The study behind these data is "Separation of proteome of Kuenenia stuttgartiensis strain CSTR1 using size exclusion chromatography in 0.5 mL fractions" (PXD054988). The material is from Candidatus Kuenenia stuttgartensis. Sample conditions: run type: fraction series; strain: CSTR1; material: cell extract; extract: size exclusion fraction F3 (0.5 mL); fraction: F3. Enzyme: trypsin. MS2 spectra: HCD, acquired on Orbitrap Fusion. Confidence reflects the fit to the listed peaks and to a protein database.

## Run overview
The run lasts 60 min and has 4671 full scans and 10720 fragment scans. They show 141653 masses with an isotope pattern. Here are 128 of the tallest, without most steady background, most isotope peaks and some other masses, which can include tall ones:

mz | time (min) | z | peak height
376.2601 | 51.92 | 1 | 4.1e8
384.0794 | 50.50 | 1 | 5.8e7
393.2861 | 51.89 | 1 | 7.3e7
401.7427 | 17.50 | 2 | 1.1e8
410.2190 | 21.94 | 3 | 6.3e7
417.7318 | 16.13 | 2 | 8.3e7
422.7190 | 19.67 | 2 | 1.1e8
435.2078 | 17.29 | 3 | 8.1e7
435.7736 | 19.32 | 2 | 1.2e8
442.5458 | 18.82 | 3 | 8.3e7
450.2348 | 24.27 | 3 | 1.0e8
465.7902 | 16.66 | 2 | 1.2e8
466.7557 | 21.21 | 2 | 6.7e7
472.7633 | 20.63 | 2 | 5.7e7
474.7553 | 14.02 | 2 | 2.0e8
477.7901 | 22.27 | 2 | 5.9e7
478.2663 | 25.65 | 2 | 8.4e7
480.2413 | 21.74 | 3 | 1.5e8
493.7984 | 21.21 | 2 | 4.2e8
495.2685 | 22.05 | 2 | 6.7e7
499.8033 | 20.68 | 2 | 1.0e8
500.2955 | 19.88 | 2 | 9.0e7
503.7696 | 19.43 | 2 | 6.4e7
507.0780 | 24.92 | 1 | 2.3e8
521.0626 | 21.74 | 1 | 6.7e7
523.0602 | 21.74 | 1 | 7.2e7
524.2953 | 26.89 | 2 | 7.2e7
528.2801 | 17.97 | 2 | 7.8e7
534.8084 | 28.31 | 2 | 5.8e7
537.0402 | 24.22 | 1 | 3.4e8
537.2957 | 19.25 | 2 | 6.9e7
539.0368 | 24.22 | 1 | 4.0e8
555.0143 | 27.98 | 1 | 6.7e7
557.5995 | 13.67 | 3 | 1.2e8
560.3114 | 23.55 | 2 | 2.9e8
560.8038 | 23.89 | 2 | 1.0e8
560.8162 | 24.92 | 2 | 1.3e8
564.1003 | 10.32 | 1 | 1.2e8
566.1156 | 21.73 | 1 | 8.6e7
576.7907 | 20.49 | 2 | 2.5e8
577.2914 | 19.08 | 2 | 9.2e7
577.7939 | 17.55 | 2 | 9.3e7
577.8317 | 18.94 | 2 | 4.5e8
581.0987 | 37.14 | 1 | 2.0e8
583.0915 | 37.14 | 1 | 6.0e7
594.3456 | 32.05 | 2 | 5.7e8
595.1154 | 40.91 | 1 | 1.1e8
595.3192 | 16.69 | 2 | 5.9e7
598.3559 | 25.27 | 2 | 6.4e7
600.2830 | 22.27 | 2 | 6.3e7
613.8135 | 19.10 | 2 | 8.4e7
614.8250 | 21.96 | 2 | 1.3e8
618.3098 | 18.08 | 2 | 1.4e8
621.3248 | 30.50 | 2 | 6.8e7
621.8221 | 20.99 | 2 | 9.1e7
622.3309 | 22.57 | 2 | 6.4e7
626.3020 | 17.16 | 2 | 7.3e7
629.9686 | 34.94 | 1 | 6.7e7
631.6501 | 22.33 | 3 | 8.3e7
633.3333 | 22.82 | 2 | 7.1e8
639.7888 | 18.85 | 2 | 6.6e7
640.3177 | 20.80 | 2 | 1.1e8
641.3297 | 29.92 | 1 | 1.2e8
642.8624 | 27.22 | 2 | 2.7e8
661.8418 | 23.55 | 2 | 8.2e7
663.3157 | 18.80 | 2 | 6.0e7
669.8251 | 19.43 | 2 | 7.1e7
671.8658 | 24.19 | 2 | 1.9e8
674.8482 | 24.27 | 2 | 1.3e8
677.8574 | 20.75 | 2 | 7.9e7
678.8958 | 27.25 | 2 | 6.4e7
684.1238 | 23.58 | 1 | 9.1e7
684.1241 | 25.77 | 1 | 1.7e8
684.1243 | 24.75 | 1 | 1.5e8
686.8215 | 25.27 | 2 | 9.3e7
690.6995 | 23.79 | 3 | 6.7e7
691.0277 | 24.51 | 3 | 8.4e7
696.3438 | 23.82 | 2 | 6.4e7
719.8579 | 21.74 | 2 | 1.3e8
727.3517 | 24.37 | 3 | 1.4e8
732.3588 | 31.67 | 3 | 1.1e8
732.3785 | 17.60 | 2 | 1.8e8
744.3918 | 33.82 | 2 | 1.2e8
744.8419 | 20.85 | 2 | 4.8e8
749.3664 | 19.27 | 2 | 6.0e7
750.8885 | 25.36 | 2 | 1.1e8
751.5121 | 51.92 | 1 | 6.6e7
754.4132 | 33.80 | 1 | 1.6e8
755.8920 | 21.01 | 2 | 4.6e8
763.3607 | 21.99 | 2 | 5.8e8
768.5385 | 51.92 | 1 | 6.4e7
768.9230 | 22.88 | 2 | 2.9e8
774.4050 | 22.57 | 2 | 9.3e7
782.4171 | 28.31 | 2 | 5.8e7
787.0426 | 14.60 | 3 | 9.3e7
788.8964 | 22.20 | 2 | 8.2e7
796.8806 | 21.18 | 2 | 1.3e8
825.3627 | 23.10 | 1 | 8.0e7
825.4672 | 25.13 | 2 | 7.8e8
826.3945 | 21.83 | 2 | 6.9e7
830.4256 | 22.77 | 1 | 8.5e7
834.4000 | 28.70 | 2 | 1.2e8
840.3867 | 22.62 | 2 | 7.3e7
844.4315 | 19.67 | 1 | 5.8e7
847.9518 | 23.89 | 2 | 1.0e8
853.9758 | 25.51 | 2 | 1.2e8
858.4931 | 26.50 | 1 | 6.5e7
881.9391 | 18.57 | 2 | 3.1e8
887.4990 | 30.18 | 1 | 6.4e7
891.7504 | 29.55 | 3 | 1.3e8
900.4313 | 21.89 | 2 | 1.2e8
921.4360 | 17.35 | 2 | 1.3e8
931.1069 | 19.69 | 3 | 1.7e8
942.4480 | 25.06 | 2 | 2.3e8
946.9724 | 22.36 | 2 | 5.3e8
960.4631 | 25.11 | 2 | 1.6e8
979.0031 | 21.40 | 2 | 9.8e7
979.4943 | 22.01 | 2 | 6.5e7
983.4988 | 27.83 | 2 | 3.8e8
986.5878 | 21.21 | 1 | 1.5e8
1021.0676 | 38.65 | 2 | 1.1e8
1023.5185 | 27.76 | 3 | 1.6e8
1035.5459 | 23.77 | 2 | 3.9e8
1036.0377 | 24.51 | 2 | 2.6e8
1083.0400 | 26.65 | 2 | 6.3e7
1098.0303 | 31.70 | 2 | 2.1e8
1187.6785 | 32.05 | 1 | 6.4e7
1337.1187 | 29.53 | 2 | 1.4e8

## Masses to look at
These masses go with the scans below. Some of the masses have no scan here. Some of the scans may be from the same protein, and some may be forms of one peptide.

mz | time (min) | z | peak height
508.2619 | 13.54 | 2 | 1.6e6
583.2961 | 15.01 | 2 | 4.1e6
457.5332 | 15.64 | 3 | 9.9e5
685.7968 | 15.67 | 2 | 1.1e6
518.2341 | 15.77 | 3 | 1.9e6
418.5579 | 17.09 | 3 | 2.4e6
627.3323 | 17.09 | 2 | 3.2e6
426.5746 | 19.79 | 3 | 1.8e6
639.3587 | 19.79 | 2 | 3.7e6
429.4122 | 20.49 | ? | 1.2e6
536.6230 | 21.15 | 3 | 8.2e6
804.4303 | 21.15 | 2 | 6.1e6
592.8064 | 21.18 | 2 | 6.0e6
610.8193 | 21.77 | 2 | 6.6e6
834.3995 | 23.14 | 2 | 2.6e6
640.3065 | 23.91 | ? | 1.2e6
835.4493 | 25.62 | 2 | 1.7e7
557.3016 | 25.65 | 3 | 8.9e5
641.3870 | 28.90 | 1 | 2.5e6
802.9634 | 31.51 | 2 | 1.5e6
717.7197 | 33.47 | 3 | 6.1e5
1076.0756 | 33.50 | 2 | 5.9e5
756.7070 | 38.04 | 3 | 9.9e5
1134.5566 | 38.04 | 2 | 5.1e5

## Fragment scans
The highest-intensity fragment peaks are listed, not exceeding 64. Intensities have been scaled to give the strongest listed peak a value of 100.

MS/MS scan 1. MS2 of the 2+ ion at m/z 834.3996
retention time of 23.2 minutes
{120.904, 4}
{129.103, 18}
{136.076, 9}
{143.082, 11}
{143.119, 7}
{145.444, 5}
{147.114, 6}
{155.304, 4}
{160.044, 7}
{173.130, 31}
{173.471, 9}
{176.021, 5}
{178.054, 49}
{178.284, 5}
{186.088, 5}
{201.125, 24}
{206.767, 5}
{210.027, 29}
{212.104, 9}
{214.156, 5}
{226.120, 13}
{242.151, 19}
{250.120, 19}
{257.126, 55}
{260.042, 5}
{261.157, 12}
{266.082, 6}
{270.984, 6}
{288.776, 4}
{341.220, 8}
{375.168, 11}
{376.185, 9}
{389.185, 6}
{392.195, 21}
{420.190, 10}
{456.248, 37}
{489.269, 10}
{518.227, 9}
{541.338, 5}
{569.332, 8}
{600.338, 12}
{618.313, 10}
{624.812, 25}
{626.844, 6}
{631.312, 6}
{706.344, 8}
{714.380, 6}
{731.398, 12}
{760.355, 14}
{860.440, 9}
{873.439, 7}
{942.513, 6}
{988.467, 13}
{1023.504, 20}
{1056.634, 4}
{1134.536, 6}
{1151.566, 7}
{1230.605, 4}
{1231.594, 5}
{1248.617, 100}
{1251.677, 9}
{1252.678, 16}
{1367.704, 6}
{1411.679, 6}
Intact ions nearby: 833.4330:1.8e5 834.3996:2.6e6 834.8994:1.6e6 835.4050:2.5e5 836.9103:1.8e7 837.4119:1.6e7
Peak annotations: y1 +K at 147.114, y2 +N at 261.157, y3 +D at 376.185, y4 +I at 489.269, y5 +E at 618.313, y6 +L at 731.398, y7 +E at 860.440, y8 +Y at 1023.504, y9 +Q at 1151.566, y10 +P at 1248.617, y10++ at 624.812, y11 +Y at 1411.679, y11++ at 706.344, b2 +AA at 143.082, b3 +N at 257.126, b4 +Y at 420.190, y1-H2O at 129.103, y9-NH3 at 1134.536, y10-H2O at 1230.605, y10-NH3 at 1231.594, a4 at 392.195, int. AN at 186.088, int. PQ at 226.120, int. NYP at 375.168, int. YPQ at 389.185, int. PQYE at 518.227, int. PQYEL at 631.312, int. PQYELE at 760.355, immonium Y at 136.076
Match: AANYPQYELEIDNK (prob. 0.99)

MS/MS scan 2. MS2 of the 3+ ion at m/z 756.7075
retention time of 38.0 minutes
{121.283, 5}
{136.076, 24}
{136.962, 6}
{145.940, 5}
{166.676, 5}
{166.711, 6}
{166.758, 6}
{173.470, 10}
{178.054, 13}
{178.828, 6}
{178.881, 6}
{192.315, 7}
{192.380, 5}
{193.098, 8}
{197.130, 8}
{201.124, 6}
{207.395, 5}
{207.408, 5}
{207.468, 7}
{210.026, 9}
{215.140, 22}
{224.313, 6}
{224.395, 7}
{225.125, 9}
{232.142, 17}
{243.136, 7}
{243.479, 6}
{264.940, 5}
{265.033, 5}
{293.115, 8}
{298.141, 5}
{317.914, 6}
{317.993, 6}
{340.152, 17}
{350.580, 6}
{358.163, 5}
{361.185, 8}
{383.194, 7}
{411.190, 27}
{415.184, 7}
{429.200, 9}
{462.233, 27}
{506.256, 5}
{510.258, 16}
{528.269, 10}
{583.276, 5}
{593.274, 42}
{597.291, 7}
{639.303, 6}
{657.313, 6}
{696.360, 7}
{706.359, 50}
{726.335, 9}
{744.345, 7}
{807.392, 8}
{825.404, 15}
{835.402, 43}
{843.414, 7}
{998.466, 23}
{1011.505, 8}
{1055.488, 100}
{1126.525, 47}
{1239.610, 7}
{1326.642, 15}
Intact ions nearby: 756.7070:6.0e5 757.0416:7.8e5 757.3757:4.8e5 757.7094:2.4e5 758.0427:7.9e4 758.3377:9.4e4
Peak annotations: y2 +GR at 232.142, y3 +E at 361.185, y4 +T at 462.233, y5 +M at 593.274, y6 +I at 706.359, y7 +E at 835.402, y8 +Y at 998.466, y9 +G at 1055.488, y10 +A at 1126.525, y11 +L at 1239.610, y12 +S at 1326.642, b2 +EI at 243.136, b3 +D at 358.163, b4 +A at 429.200, b5 +V at 528.269, b6 +E at 657.313, b7 +S at 744.345, b8 +V at 843.414, b2-H2O at 225.125, b3-H2O at 340.152, b4-H2O at 411.190, b5-H2O at 510.258, b6-H2O at 639.303, b7-H2O at 726.335, b8-H2O at 825.404, b10-H2O at 1011.505, a2 at 215.140, int. SL at 201.124, int. YE at 293.115, int. DAVE at 415.184, immonium Y at 136.076
Match: EIDAVESVVSLAGYEIMTEGR (prob. 0.99)

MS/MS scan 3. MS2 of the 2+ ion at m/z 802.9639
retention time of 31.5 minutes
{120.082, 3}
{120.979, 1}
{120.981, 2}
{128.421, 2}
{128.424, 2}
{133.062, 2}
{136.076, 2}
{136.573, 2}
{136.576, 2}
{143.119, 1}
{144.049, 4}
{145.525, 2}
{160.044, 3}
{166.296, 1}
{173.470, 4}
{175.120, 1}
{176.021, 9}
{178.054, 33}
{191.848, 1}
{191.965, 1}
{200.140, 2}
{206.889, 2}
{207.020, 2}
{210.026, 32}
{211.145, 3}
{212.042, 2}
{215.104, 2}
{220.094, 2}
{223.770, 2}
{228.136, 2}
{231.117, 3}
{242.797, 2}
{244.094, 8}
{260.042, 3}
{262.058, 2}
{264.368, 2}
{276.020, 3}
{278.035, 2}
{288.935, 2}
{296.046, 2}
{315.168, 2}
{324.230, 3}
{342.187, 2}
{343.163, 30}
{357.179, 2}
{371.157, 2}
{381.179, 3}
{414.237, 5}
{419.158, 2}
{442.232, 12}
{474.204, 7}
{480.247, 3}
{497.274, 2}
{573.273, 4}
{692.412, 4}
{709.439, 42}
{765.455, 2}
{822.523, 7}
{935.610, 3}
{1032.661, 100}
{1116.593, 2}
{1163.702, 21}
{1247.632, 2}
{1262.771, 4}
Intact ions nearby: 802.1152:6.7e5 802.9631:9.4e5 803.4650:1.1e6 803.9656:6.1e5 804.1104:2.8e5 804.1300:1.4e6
Peak annotations: y1 +R at 175.120, y6 at 709.439, y7 +L at 822.523, y8 +L at 935.610, y9 +P at 1032.661, y10 +M at 1163.702, y11 +V at 1262.771, b2 +VD at 215.104, b3 +Q at 343.163, b4 +V at 442.232, b5 +M at 573.273, y6-NH3 at 692.412, a3 at 315.168, a4 at 414.237, int. QV-CO at 200.140, int. PL at 211.145, int. QV at 228.136, int. VM at 231.117, int. DQ at 244.094, int. PLL at 324.230, int. MPL at 342.187, int. DQVM at 474.204
Match: VDQVMPLLPPLVQR (prob. 0.99)

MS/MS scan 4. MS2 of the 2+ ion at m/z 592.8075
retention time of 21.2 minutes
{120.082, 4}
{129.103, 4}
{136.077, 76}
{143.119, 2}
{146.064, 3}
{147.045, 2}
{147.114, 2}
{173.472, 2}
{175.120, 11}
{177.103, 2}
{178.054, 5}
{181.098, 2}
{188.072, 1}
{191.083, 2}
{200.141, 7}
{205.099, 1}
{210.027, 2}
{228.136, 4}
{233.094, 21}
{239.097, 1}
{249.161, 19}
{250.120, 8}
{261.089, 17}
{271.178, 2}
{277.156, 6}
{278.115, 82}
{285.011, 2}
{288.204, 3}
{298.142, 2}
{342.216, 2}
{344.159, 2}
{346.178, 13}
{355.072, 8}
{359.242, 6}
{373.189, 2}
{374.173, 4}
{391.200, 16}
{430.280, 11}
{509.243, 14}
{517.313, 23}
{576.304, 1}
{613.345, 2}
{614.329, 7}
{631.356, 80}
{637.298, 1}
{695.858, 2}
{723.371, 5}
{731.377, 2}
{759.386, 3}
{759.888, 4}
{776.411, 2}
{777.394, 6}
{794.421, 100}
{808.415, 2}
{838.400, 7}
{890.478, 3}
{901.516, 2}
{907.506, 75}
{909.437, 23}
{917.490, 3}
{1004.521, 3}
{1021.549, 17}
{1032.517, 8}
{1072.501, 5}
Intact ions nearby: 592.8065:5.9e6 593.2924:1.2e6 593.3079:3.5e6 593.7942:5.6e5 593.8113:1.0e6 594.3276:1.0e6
Peak annotations: y1 +R at 175.120, y2 +I at 288.204, y3 +A at 359.242, y4 +A at 430.280, y5 +S at 517.313, y6 +N at 631.356, y7 +Y at 794.421, y8 +L at 907.506, y9 +N at 1021.549, b2 +YN at 278.115, b3 +L at 391.200, y2-NH3 at 271.178, y3-NH3 at 342.216, y6-H2O at 613.345, y6-NH3 at 614.329, y7-H2O at 776.411, y7-NH3 at 777.394, y8-NH3 at 890.478, y9-NH3 at 1004.521, b2-NH3 at 261.089, b3-H2O at 373.189, b3-NH3 at 374.173, a2 at 250.120, int. NL-CO at 200.141, int. NL at 228.136, int. LY-CO at 249.161, int. LY at 277.156, int. NSAA at 344.159, immonium Y at 136.077
Match: YNLYNSAAIR (prob. 0.99)

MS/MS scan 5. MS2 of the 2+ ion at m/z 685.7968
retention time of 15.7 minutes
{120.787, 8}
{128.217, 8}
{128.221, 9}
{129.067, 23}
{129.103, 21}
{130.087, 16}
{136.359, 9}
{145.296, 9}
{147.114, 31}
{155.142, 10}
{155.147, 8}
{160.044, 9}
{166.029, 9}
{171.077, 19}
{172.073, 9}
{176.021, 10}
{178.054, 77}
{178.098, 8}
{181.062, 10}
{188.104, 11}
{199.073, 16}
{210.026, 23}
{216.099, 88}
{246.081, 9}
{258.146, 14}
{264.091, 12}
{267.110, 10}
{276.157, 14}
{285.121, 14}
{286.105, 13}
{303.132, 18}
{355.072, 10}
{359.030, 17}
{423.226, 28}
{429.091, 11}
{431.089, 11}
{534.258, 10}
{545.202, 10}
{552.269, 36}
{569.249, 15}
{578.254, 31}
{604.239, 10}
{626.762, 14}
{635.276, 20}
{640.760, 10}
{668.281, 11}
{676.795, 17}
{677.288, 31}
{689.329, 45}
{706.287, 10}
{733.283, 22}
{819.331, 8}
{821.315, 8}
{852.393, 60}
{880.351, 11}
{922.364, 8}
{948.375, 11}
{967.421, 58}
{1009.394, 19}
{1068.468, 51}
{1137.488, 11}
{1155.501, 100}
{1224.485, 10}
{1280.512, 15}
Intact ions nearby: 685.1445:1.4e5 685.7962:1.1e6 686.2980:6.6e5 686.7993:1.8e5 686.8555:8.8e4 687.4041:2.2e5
Peak annotations: y1 +K at 147.114, y2 +E at 276.157, y3 +F at 423.226, y4 +E at 552.269, y5 +H at 689.329, y6 +Y at 852.393, y7 +D at 967.421, y8 +T at 1068.468, y9 +S at 1155.501, y9++ at 578.254, y10++ +N at 635.276, b2 +TN at 216.099, b3 +S at 303.132, b7 at 819.331, b8 +E at 948.375, b10 +FE at 1224.485, y1-H2O at 129.103, y1-NH3 at 130.087, y2-H2O at 258.146, y4-H2O at 534.258, y9-H2O at 1137.488, y9-H2O++ at 569.249, y10-NH3++ at 626.762, b2-NH3 at 199.073, b3-H2O at 285.121, b3-NH3 at 286.105, b10-NH3++ at 604.239, a2 at 188.104, precursor-H2O++ at 676.795, precursor-NH3++ at 677.288, int. HE at 267.110, int. DYHE at 545.202
Match: TNSTDYHEFEK (prob. 0.99)

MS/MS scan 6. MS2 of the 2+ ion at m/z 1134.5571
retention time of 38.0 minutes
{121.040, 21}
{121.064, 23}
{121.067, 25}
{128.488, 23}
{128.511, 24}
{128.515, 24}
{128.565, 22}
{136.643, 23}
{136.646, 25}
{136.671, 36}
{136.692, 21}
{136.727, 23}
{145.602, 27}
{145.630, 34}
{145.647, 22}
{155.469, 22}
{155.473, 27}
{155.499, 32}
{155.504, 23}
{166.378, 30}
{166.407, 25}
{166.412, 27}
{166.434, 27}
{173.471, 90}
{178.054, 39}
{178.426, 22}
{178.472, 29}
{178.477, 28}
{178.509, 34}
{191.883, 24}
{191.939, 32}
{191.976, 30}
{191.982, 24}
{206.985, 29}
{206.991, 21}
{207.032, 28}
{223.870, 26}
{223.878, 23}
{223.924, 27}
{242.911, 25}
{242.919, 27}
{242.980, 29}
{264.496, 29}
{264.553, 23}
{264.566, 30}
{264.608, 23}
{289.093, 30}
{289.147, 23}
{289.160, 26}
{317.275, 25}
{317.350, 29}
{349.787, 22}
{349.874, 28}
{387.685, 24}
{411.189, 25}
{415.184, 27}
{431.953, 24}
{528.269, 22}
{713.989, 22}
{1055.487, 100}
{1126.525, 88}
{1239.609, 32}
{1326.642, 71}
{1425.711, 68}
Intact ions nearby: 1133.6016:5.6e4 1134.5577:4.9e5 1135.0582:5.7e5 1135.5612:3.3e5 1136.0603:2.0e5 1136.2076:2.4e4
The same neutral mass as scan 2, in a different charge state and at about the same time. Recurring here: that scan's b5, y9, y10, y11 and y12.
Peak annotations: y9 at 1055.487, y10 +A at 1126.525, y11 +L at 1239.609, y12 +S at 1326.642, y13 +V at 1425.711, b5 at 528.269, b4-H2O at 411.189, int. DAVE at 415.184
Match: EIDAVESVVSLAGYEIMTEGR (prob. 0.90)

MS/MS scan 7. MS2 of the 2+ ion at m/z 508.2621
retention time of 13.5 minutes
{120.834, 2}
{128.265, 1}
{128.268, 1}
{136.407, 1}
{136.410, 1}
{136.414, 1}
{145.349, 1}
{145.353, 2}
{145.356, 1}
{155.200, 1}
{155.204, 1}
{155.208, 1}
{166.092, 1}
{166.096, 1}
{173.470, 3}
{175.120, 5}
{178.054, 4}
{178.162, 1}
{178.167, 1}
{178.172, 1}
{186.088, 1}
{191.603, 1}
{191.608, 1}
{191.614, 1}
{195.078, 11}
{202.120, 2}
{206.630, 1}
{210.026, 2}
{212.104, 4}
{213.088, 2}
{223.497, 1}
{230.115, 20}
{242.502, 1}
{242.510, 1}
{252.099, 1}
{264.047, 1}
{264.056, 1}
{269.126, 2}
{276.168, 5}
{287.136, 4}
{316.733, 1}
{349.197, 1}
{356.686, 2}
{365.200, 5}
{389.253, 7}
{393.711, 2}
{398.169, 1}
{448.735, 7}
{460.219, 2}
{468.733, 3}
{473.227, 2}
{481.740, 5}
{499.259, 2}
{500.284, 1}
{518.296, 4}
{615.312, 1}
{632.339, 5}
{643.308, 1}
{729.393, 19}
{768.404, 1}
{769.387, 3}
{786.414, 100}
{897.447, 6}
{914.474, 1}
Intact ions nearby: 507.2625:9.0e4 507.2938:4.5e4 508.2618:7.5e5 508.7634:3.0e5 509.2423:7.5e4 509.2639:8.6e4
Peak annotations: y1 +R at 175.120, y2 +T at 276.168, y3 +I at 389.253, y4 +E at 518.296, y5 +N at 632.339, y6 +P at 729.393, y6++ at 365.200, y7 +G at 786.414, y7++ at 393.711, y8 +Q at 914.474, b2 +TQ at 230.115, b3 +G at 287.136, y4-H2O at 500.284, y5-NH3 at 615.312, y6-NH3++ at 356.686, y7-H2O at 768.404, y7-NH3 at 769.387, y8-NH3 at 897.447, y8-H2O++ at 448.735, b2-H2O at 212.104, b2-NH3 at 213.088, b3-H2O at 269.126, a2 at 202.120, precursor-H2O++ at 499.259, int. QG at 186.088, int. GPNE at 398.169
Match: TQGPNEITR (prob. 0.99)

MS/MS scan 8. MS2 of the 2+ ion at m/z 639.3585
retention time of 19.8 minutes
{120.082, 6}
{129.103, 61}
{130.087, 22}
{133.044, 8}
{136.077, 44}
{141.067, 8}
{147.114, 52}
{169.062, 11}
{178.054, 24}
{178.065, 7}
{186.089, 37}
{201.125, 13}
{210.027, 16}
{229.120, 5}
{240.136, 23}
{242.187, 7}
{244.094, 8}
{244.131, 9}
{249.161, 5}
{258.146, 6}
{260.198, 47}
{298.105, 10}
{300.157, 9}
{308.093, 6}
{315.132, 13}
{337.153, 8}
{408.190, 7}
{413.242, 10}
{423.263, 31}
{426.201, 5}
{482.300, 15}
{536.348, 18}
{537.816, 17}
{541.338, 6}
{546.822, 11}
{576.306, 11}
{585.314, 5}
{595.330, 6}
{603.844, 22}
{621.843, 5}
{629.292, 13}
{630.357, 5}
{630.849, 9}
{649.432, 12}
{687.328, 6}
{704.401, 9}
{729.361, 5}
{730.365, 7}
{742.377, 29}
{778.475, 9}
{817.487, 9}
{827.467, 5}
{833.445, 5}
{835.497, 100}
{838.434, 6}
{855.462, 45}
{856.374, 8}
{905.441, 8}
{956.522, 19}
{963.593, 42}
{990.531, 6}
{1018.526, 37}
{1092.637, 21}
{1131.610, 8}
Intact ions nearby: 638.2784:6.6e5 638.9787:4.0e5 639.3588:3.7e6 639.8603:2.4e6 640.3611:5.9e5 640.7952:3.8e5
Peak annotations: y1 +K at 147.114, y2 +L at 260.198, y3 +Y at 423.263, y4 +L at 536.348, y5 +I at 649.432, y6 +E at 778.475, y7 +G at 835.497, y8 +K at 963.593, y8++ at 482.300, y9 +E at 1092.637, y9++ at 546.822, y10++ +N at 603.844, b2 +AN at 186.089, b3 +E at 315.132, b6 +KGE at 629.292, b7 +I at 742.377, b8 +L at 855.462, b9 +Y at 1018.526, b10 +L at 1131.610, y1-H2O at 129.103, y1-NH3 at 130.087, y2-H2O at 242.187, y7-H2O at 817.487, y9-H2O++ at 537.816, y10-NH3++ at 595.330, b2-NH3 at 169.062, b3-NH3 at 298.105, b4-NH3 at 426.201, b8-NH3 at 838.434, a8 at 827.467, a9 at 990.531, precursor-H2O++ at 630.357, precursor-NH3++ at 630.849, int. EK-H2O at 240.136, int. NE at 244.094, int. EK at 258.146, int. GEI at 300.157, int. GEIL at 413.242, immonium Y at 136.077
Match: ANEKGEILYLK (prob. 0.99)

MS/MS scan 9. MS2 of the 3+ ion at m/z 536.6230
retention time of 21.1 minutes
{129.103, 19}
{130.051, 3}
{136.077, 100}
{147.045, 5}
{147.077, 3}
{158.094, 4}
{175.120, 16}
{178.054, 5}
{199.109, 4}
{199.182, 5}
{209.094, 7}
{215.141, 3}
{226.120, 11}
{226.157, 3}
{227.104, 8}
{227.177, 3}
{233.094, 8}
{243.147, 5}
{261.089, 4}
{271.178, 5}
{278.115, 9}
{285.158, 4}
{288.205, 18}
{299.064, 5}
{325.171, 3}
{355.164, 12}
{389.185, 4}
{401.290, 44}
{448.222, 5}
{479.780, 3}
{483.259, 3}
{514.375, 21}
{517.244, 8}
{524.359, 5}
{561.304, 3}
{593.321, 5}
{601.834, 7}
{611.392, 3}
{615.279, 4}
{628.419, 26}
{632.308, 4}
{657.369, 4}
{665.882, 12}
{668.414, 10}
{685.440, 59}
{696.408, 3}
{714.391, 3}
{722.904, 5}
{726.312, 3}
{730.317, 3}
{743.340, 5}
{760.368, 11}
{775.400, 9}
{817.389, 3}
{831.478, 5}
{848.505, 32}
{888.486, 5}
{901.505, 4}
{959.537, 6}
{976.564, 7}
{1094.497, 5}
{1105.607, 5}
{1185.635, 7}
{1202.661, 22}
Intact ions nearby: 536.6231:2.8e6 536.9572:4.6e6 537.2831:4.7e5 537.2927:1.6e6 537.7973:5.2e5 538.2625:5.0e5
Peak annotations: y1 +R at 175.120, y2 +I at 288.205, y3 +I at 401.290, y4 +I at 514.375, y5 +N at 628.419, y6 +G at 685.440, y7 +Y at 848.505, y8 +Q at 976.564, y9 +E at 1105.607, y10 +P at 1202.661, y10++ at 601.834, y11++ +K at 665.882, y12++ +N at 722.904, b2 +YN at 278.115, b5 +KPE at 632.308, b6 +Q at 760.368, b9 +YGN at 1094.497, y1-NH3 at 158.094, y2-NH3 at 271.178, y5-NH3 at 611.392, y6-NH3 at 668.414, y7-NH3 at 831.478, y8-NH3 at 959.537, y10-NH3 at 1185.635, y10-NH3++ at 593.321, y11-NH3++ at 657.369, y12-NH3++ at 714.391, b2-NH3 at 261.089, b3-NH3 at 389.185, b5-NH3 at 615.279, b6-NH3 at 743.340, int. PE-CO at 199.109, int. II-CO at 199.182, int. PE-H2O at 209.094, int. KP at 226.157, int. PE at 227.104, int. II at 227.177, int. NK at 243.147, int. GNI at 285.158, int. PEQ at 355.164, int. YGNI at 448.222, int. KPEQ at 483.259, immonium Y at 136.077
Match: YNKPEQYGNIIIR (prob. 0.99)

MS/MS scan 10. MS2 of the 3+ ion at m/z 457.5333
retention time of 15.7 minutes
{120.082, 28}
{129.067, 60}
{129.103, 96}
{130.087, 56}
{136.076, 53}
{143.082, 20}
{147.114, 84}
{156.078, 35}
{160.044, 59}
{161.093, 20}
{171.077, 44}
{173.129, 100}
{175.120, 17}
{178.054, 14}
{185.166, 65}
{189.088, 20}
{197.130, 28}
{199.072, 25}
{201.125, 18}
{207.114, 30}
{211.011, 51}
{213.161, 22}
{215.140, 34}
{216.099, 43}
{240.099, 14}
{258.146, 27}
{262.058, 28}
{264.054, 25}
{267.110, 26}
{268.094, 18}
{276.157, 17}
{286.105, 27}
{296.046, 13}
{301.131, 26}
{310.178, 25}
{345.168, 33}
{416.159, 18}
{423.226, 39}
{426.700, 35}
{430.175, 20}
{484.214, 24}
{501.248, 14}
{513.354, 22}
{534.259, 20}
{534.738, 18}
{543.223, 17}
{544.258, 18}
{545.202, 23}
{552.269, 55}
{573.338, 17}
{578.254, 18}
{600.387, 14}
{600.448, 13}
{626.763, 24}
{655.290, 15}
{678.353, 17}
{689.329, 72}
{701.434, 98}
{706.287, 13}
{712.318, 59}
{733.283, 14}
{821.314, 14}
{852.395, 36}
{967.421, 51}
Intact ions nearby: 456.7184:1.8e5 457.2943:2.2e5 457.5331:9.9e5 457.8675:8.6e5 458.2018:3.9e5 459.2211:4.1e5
The same neutral mass as scan 5, at another charge and at about the same time. Shared peaks include that scan's y1, y2, y3, y4, y5, y6, y7 and y9++.
Peak annotations: y1 +K at 147.114, y2 +E at 276.157, y3 +F at 423.226, y4 +E at 552.269, y5 +H at 689.329, y5++ at 345.168, y6 +Y at 852.395, y6++ at 426.700, y7 +D at 967.421, y7++ at 484.214, y8++ +T at 534.738, y9++ +S at 578.254, b2 +TN at 216.099, y1-H2O at 129.103, y1-NH3 at 130.087, y2-H2O at 258.146, y4-H2O at 534.259, y10-NH3++ at 626.763, b2-NH3 at 199.072, b3-NH3 at 286.105, int. DYH at 416.159, int. YHE at 430.175, int. HEFE at 543.223, int. DYHE at 545.202, immonium F at 120.082, immonium Y at 136.076
Match: TNSTDYHEFEK (prob. 0.99)

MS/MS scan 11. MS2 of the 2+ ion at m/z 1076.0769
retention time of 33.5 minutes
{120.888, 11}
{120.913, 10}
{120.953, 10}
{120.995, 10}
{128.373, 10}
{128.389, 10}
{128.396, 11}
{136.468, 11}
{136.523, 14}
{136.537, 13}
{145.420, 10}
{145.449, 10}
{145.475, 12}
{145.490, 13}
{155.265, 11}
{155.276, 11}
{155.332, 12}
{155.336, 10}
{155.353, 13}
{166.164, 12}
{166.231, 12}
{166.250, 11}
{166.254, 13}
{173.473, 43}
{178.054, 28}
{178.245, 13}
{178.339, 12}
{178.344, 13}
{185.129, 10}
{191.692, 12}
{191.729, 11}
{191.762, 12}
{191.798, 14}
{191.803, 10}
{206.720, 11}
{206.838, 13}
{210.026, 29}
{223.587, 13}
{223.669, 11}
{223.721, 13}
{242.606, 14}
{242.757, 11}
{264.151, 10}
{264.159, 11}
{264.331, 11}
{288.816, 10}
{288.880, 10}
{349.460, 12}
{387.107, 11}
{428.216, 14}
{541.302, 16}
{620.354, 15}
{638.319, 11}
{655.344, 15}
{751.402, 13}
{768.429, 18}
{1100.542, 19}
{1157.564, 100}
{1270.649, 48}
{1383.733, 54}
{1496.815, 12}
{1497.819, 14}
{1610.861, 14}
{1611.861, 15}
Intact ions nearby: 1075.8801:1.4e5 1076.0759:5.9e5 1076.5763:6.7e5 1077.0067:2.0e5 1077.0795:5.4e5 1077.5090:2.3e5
Peak annotations: y5 at 620.354, y9 at 1100.542, y10 +G at 1157.564, y11 +I at 1270.649, y12 +L at 1383.733, y13 +I at 1496.815, y14 +N at 1610.861, b2 +AI at 185.129, b4 +EN at 428.216, b5 +L at 541.302, b6 +N at 655.344, b7 +I at 768.429, b6-NH3 at 638.319, b7-NH3 at 751.402, y13 iso1 at 1497.819, y14 iso1 at 1611.861
Match: AIENLNILIGSTYEQGFIR (prob. 0.99)

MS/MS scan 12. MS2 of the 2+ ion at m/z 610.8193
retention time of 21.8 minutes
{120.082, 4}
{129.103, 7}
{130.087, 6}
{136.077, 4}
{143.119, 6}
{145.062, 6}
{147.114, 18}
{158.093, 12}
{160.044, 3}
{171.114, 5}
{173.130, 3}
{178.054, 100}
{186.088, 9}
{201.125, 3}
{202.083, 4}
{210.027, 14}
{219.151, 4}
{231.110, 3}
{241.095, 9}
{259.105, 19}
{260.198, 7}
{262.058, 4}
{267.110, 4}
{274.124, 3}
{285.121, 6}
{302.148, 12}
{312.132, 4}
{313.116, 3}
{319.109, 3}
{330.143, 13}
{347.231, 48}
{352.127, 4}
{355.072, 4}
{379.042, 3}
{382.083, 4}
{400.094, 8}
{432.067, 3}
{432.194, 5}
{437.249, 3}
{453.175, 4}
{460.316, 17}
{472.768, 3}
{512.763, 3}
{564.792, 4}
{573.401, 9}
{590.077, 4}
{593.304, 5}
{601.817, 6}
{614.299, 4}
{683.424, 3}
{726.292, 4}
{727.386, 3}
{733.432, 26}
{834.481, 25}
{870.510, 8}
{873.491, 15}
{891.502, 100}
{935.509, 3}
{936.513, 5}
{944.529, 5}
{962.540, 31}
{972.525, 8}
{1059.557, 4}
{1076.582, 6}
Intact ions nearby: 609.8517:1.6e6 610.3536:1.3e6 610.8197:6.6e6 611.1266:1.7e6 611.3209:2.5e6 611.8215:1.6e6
Peak annotations: y1 +K at 147.114, y2 +L at 260.198, y3 +S at 347.231, y4 +I at 460.316, y5 +L at 573.401, y6 +C[+57.0215] at 733.432, y7 +T at 834.481, y8 +G at 891.502, y9 +A at 962.540, y10 +N at 1076.582, b2 +GS at 145.062, b3 +N at 259.105, b4 +A at 330.143, y1-H2O at 129.103, y1-NH3 at 130.087, y8-H2O at 873.491, y8-H2O++ at 437.249, y9-H2O at 944.529, y9-H2O++ at 472.768, y10-NH3 at 1059.557, b3-H2O at 241.095, b4-H2O at 312.132, b4-NH3 at 313.116, a3 at 231.110, a4 at 302.148, precursor-H2O++ at 601.817, int. NA-CO at 158.093, int. IS-CO at 173.130, int. NA at 186.088, int. IS at 201.125, int. SN at 202.083, int. C[+57.0215]L at 274.124, int. GTC[+57.0215] at 319.109, int. GTC[+57.0215]L at 432.194
Match: GSNAGTC[+57.0215]LISLK (prob. 0.99)

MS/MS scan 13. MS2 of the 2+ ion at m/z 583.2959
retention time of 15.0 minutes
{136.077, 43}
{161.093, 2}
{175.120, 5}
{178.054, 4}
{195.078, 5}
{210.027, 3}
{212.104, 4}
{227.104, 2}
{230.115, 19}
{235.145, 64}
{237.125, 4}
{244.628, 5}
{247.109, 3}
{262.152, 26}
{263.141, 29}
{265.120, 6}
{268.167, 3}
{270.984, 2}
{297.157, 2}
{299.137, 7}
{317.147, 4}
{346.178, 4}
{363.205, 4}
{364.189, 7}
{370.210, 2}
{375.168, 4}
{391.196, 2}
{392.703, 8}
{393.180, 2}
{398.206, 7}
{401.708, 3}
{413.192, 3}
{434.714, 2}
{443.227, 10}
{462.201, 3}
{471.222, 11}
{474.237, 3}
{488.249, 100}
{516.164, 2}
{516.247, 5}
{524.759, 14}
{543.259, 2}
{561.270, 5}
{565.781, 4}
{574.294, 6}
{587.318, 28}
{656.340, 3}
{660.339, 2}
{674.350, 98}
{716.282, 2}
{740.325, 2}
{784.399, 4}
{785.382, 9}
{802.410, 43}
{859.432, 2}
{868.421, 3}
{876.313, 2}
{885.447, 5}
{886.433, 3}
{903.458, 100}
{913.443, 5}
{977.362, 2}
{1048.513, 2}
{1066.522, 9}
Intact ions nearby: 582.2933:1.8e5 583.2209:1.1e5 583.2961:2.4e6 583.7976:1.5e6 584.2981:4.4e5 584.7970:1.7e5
Peak annotations: y1 +R at 175.120, y2 +S at 262.152, y3 +E at 391.196, y4 +P at 488.249, y5 +V at 587.318, y6 +S at 674.350, y7 +Q at 802.410, y7++ at 401.708, y8 +T at 903.458, y9 +Y at 1066.522, b2 +VY at 263.141, b3 +T at 364.189, y4-NH3 at 471.222, y6-H2O at 656.340, y7-H2O at 784.399, y7-NH3 at 785.382, y7-H2O++ at 392.703, y8-H2O at 885.447, y8-H2O++ at 443.227, y9-H2O at 1048.513, y9-H2O++ at 524.759, b3-H2O at 346.178, b4-H2O at 474.237, b5-H2O at 561.270, b6-H2O at 660.339, b8-H2O at 886.433, a2 at 235.145, precursor-H2O++ at 574.294, int. TQ-H2O at 212.104, int. PE at 227.104, int. TQ at 230.115, int. YT-CO at 237.125, int. YT-H2O at 247.109, int. YT at 265.120, int. TQS-H2O at 299.137, int. TQS at 317.147, int. YTQ-H2O at 375.168, int. YTQ at 393.180, immonium Y at 136.077
Match: VYTQSVPESR (prob. 0.99)

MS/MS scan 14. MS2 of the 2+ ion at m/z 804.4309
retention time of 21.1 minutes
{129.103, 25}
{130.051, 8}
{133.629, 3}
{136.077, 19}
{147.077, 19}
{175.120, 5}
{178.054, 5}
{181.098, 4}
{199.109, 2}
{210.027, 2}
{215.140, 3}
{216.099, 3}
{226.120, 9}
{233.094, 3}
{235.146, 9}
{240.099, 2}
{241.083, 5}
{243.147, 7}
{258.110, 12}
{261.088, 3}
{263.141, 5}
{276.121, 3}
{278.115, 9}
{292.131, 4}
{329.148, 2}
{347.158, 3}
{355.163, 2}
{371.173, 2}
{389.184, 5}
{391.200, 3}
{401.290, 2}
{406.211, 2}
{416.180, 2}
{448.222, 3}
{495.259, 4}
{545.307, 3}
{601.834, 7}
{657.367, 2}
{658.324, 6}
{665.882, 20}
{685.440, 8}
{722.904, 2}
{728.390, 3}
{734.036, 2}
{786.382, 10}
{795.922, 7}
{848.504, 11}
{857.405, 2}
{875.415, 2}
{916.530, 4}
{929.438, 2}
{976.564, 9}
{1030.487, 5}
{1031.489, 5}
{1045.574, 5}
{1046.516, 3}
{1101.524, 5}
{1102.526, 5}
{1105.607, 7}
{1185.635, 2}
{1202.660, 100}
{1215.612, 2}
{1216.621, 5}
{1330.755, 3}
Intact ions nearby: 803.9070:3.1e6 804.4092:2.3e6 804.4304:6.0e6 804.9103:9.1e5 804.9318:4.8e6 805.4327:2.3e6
The same neutral mass as scan 9, in a different charge state and at about the same time. Recurring here: scan 9's y6, y7, y8, y9, y10, y10++, y11++ and y12++.
Peak annotations: y1 +R at 175.120, y3 +II at 401.290, y6 +GNI at 685.440, y7 +Y at 848.504, y8 +Q at 976.564, y9 +E at 1105.607, y10 +P at 1202.660, y10++ at 601.834, y11 +K at 1330.755, y11++ at 665.882, y12++ +N at 722.904, b2 +YN at 278.115, b3 +K at 406.211, y10-NH3 at 1185.635, y11-NH3++ at 657.367, b2-NH3 at 261.088, b3-NH3 at 389.184, precursor-NH3++ at 795.922, int. EQ-H2O at 240.099, int. NK at 243.147, int. EQ at 258.110, int. QY at 292.131, int. PEQ at 355.163, int. YGNI at 448.222, immonium Y at 136.077
Match: YNKPEQYGNIIIR (prob. 0.99)

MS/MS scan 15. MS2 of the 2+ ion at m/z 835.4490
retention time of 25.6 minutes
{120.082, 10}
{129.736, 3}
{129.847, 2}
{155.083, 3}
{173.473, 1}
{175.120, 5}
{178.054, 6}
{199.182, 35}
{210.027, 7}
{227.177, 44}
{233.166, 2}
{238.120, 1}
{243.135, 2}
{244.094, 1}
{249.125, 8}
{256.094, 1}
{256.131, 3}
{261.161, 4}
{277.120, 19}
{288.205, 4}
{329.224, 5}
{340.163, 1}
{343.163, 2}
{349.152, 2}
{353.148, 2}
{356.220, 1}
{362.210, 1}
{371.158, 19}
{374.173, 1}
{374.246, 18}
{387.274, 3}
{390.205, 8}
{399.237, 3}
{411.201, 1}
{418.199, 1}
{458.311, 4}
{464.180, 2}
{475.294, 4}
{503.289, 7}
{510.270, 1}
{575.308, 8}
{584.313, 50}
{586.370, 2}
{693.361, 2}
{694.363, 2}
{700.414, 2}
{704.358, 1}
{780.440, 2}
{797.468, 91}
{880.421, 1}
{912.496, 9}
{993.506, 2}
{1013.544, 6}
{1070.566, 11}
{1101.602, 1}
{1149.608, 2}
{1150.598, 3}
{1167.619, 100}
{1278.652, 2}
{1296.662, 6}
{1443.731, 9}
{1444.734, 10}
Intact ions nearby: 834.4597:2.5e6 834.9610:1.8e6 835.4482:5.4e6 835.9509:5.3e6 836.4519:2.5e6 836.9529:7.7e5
Peak annotations: y1 +R at 175.120, y2 +I at 288.205, y3 +V at 387.274, y4 +A at 458.311, y5 +Q at 586.370, y6 +N at 700.414, y7 +P at 797.468, y7++ at 399.237, y8 +D at 912.496, y9 +T at 1013.544, y10 +G at 1070.566, y11 +P at 1167.619, y11++ at 584.313, y12 +E at 1296.662, y13 +F at 1443.731, b2 +II at 227.177, b3 +F at 374.246, b4 +E at 503.289, y7-NH3 at 780.440, y11-H2O at 1149.608, y11-NH3 at 1150.598, y11-H2O++ at 575.308, y12-H2O at 1278.652, a2 at 199.182, a4 at 475.294, int. PG at 155.083, int. IF-CO at 233.166, int. PGT-H2O at 238.120, int. FE-CO at 249.125, int. PGT at 256.131, int. IF at 261.161, int. FE at 277.120, int. PNQ at 340.163, int. PGTD at 371.158, int. FEP at 374.173, int. IFE at 390.205, int. PNQA at 411.201, int. PNQAV at 510.270, immonium F at 120.082, y13 iso1 at 1444.734
Match: IIFEPGTDPNQAVIR (prob. 0.99)

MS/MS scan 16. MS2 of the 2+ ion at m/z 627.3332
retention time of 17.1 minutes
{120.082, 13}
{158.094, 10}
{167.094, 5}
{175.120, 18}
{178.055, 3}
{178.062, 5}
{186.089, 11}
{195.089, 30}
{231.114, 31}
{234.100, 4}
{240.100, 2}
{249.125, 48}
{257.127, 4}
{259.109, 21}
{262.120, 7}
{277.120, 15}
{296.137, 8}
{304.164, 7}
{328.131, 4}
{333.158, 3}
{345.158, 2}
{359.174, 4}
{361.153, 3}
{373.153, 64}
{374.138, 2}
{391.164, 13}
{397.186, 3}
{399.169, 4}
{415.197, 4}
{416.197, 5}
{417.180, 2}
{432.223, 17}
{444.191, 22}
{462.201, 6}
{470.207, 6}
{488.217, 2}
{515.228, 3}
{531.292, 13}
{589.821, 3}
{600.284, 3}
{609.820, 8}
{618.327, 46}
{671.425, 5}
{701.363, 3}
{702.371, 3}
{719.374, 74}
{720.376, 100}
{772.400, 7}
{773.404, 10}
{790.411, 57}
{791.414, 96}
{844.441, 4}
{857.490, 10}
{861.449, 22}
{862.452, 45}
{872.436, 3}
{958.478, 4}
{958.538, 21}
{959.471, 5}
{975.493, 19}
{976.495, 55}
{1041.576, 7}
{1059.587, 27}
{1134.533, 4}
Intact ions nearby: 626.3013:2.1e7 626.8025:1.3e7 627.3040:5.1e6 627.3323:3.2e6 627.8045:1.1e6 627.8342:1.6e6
Peak annotations: y1 +R at 175.120, y6 at 671.425, y8 +GE at 857.490, y9 +T at 958.538, y10 +T at 1059.587, b2 +GH at 195.089, b3 +T at 296.137, b4 +T at 397.186, y1-NH3 at 158.094, y10-H2O at 1041.576, y11-H2O++ at 589.821, a2 at 167.094, precursor-H2O++ at 618.327
Match: GHTTGEAIQAIR (prob. 0.90)
Another precursor seems to contribute: EFNAATSVQER (2+), giving b2 at 277.120, y2 at 304.164, b3 at 391.164, y3 at 432.223, b4 at 462.201, y4 at 531.292, y6 at 719.374, y7 at 790.411, y8 at 861.449, y9 at 975.493

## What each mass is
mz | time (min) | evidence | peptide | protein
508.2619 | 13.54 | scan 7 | TQGPNEITR | acrB
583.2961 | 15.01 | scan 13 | VYTQSVPESR | acrB
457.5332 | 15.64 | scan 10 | TNSTDYHEFEK | acrB
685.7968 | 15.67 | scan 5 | TNSTDYHEFEK | acrB
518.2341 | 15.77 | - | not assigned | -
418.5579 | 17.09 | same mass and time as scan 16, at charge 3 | GHTTGEAIQAIR | acrB
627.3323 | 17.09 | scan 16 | GHTTGEAIQAIR | acrB
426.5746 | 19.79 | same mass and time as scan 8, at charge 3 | ANEKGEILYLK | acrB
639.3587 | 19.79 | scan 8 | ANEKGEILYLK | acrB
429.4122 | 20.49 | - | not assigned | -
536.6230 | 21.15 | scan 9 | YNKPEQYGNIIIR | acrB
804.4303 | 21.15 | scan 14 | YNKPEQYGNIIIR | acrB
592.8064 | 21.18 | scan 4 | YNLYNSAAIR | acrB
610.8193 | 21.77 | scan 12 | GSNAGTC[+57.0215]LISLK | acrB
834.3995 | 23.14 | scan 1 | AANYPQYELEIDNK | acrB
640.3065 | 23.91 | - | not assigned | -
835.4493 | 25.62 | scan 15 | IIFEPGTDPNQAVIR | acrB
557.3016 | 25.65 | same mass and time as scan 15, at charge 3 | IIFEPGTDPNQAVIR | acrB
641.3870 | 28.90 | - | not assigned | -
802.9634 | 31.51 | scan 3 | VDQVMPLLPPLVQR | acrB
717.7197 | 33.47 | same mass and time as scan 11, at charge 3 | AIENLNILIGSTYEQGFIR | acrB
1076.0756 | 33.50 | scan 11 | AIENLNILIGSTYEQGFIR | acrB
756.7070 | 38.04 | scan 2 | EIDAVESVVSLAGYEIMTEGR | acrB
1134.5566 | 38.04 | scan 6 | EIDAVESVVSLAGYEIMTEGR | acrB

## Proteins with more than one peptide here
- Scans 1, 2, 3, 4, 5, 6, 7, 8, 9, 10, 11, 12, 13, 14, 15 and 16: 13 peptides of Efflux pump membrane transporter BepE (acrB, Q1Q0X7, Kuenenia stuttgartiensis). These scans cover residues 92-106, 111-124, 241-264, 602-634, 686-696, 719-732, 744-762, 769-778, 808-826 and 832-843 of its 1078 residues.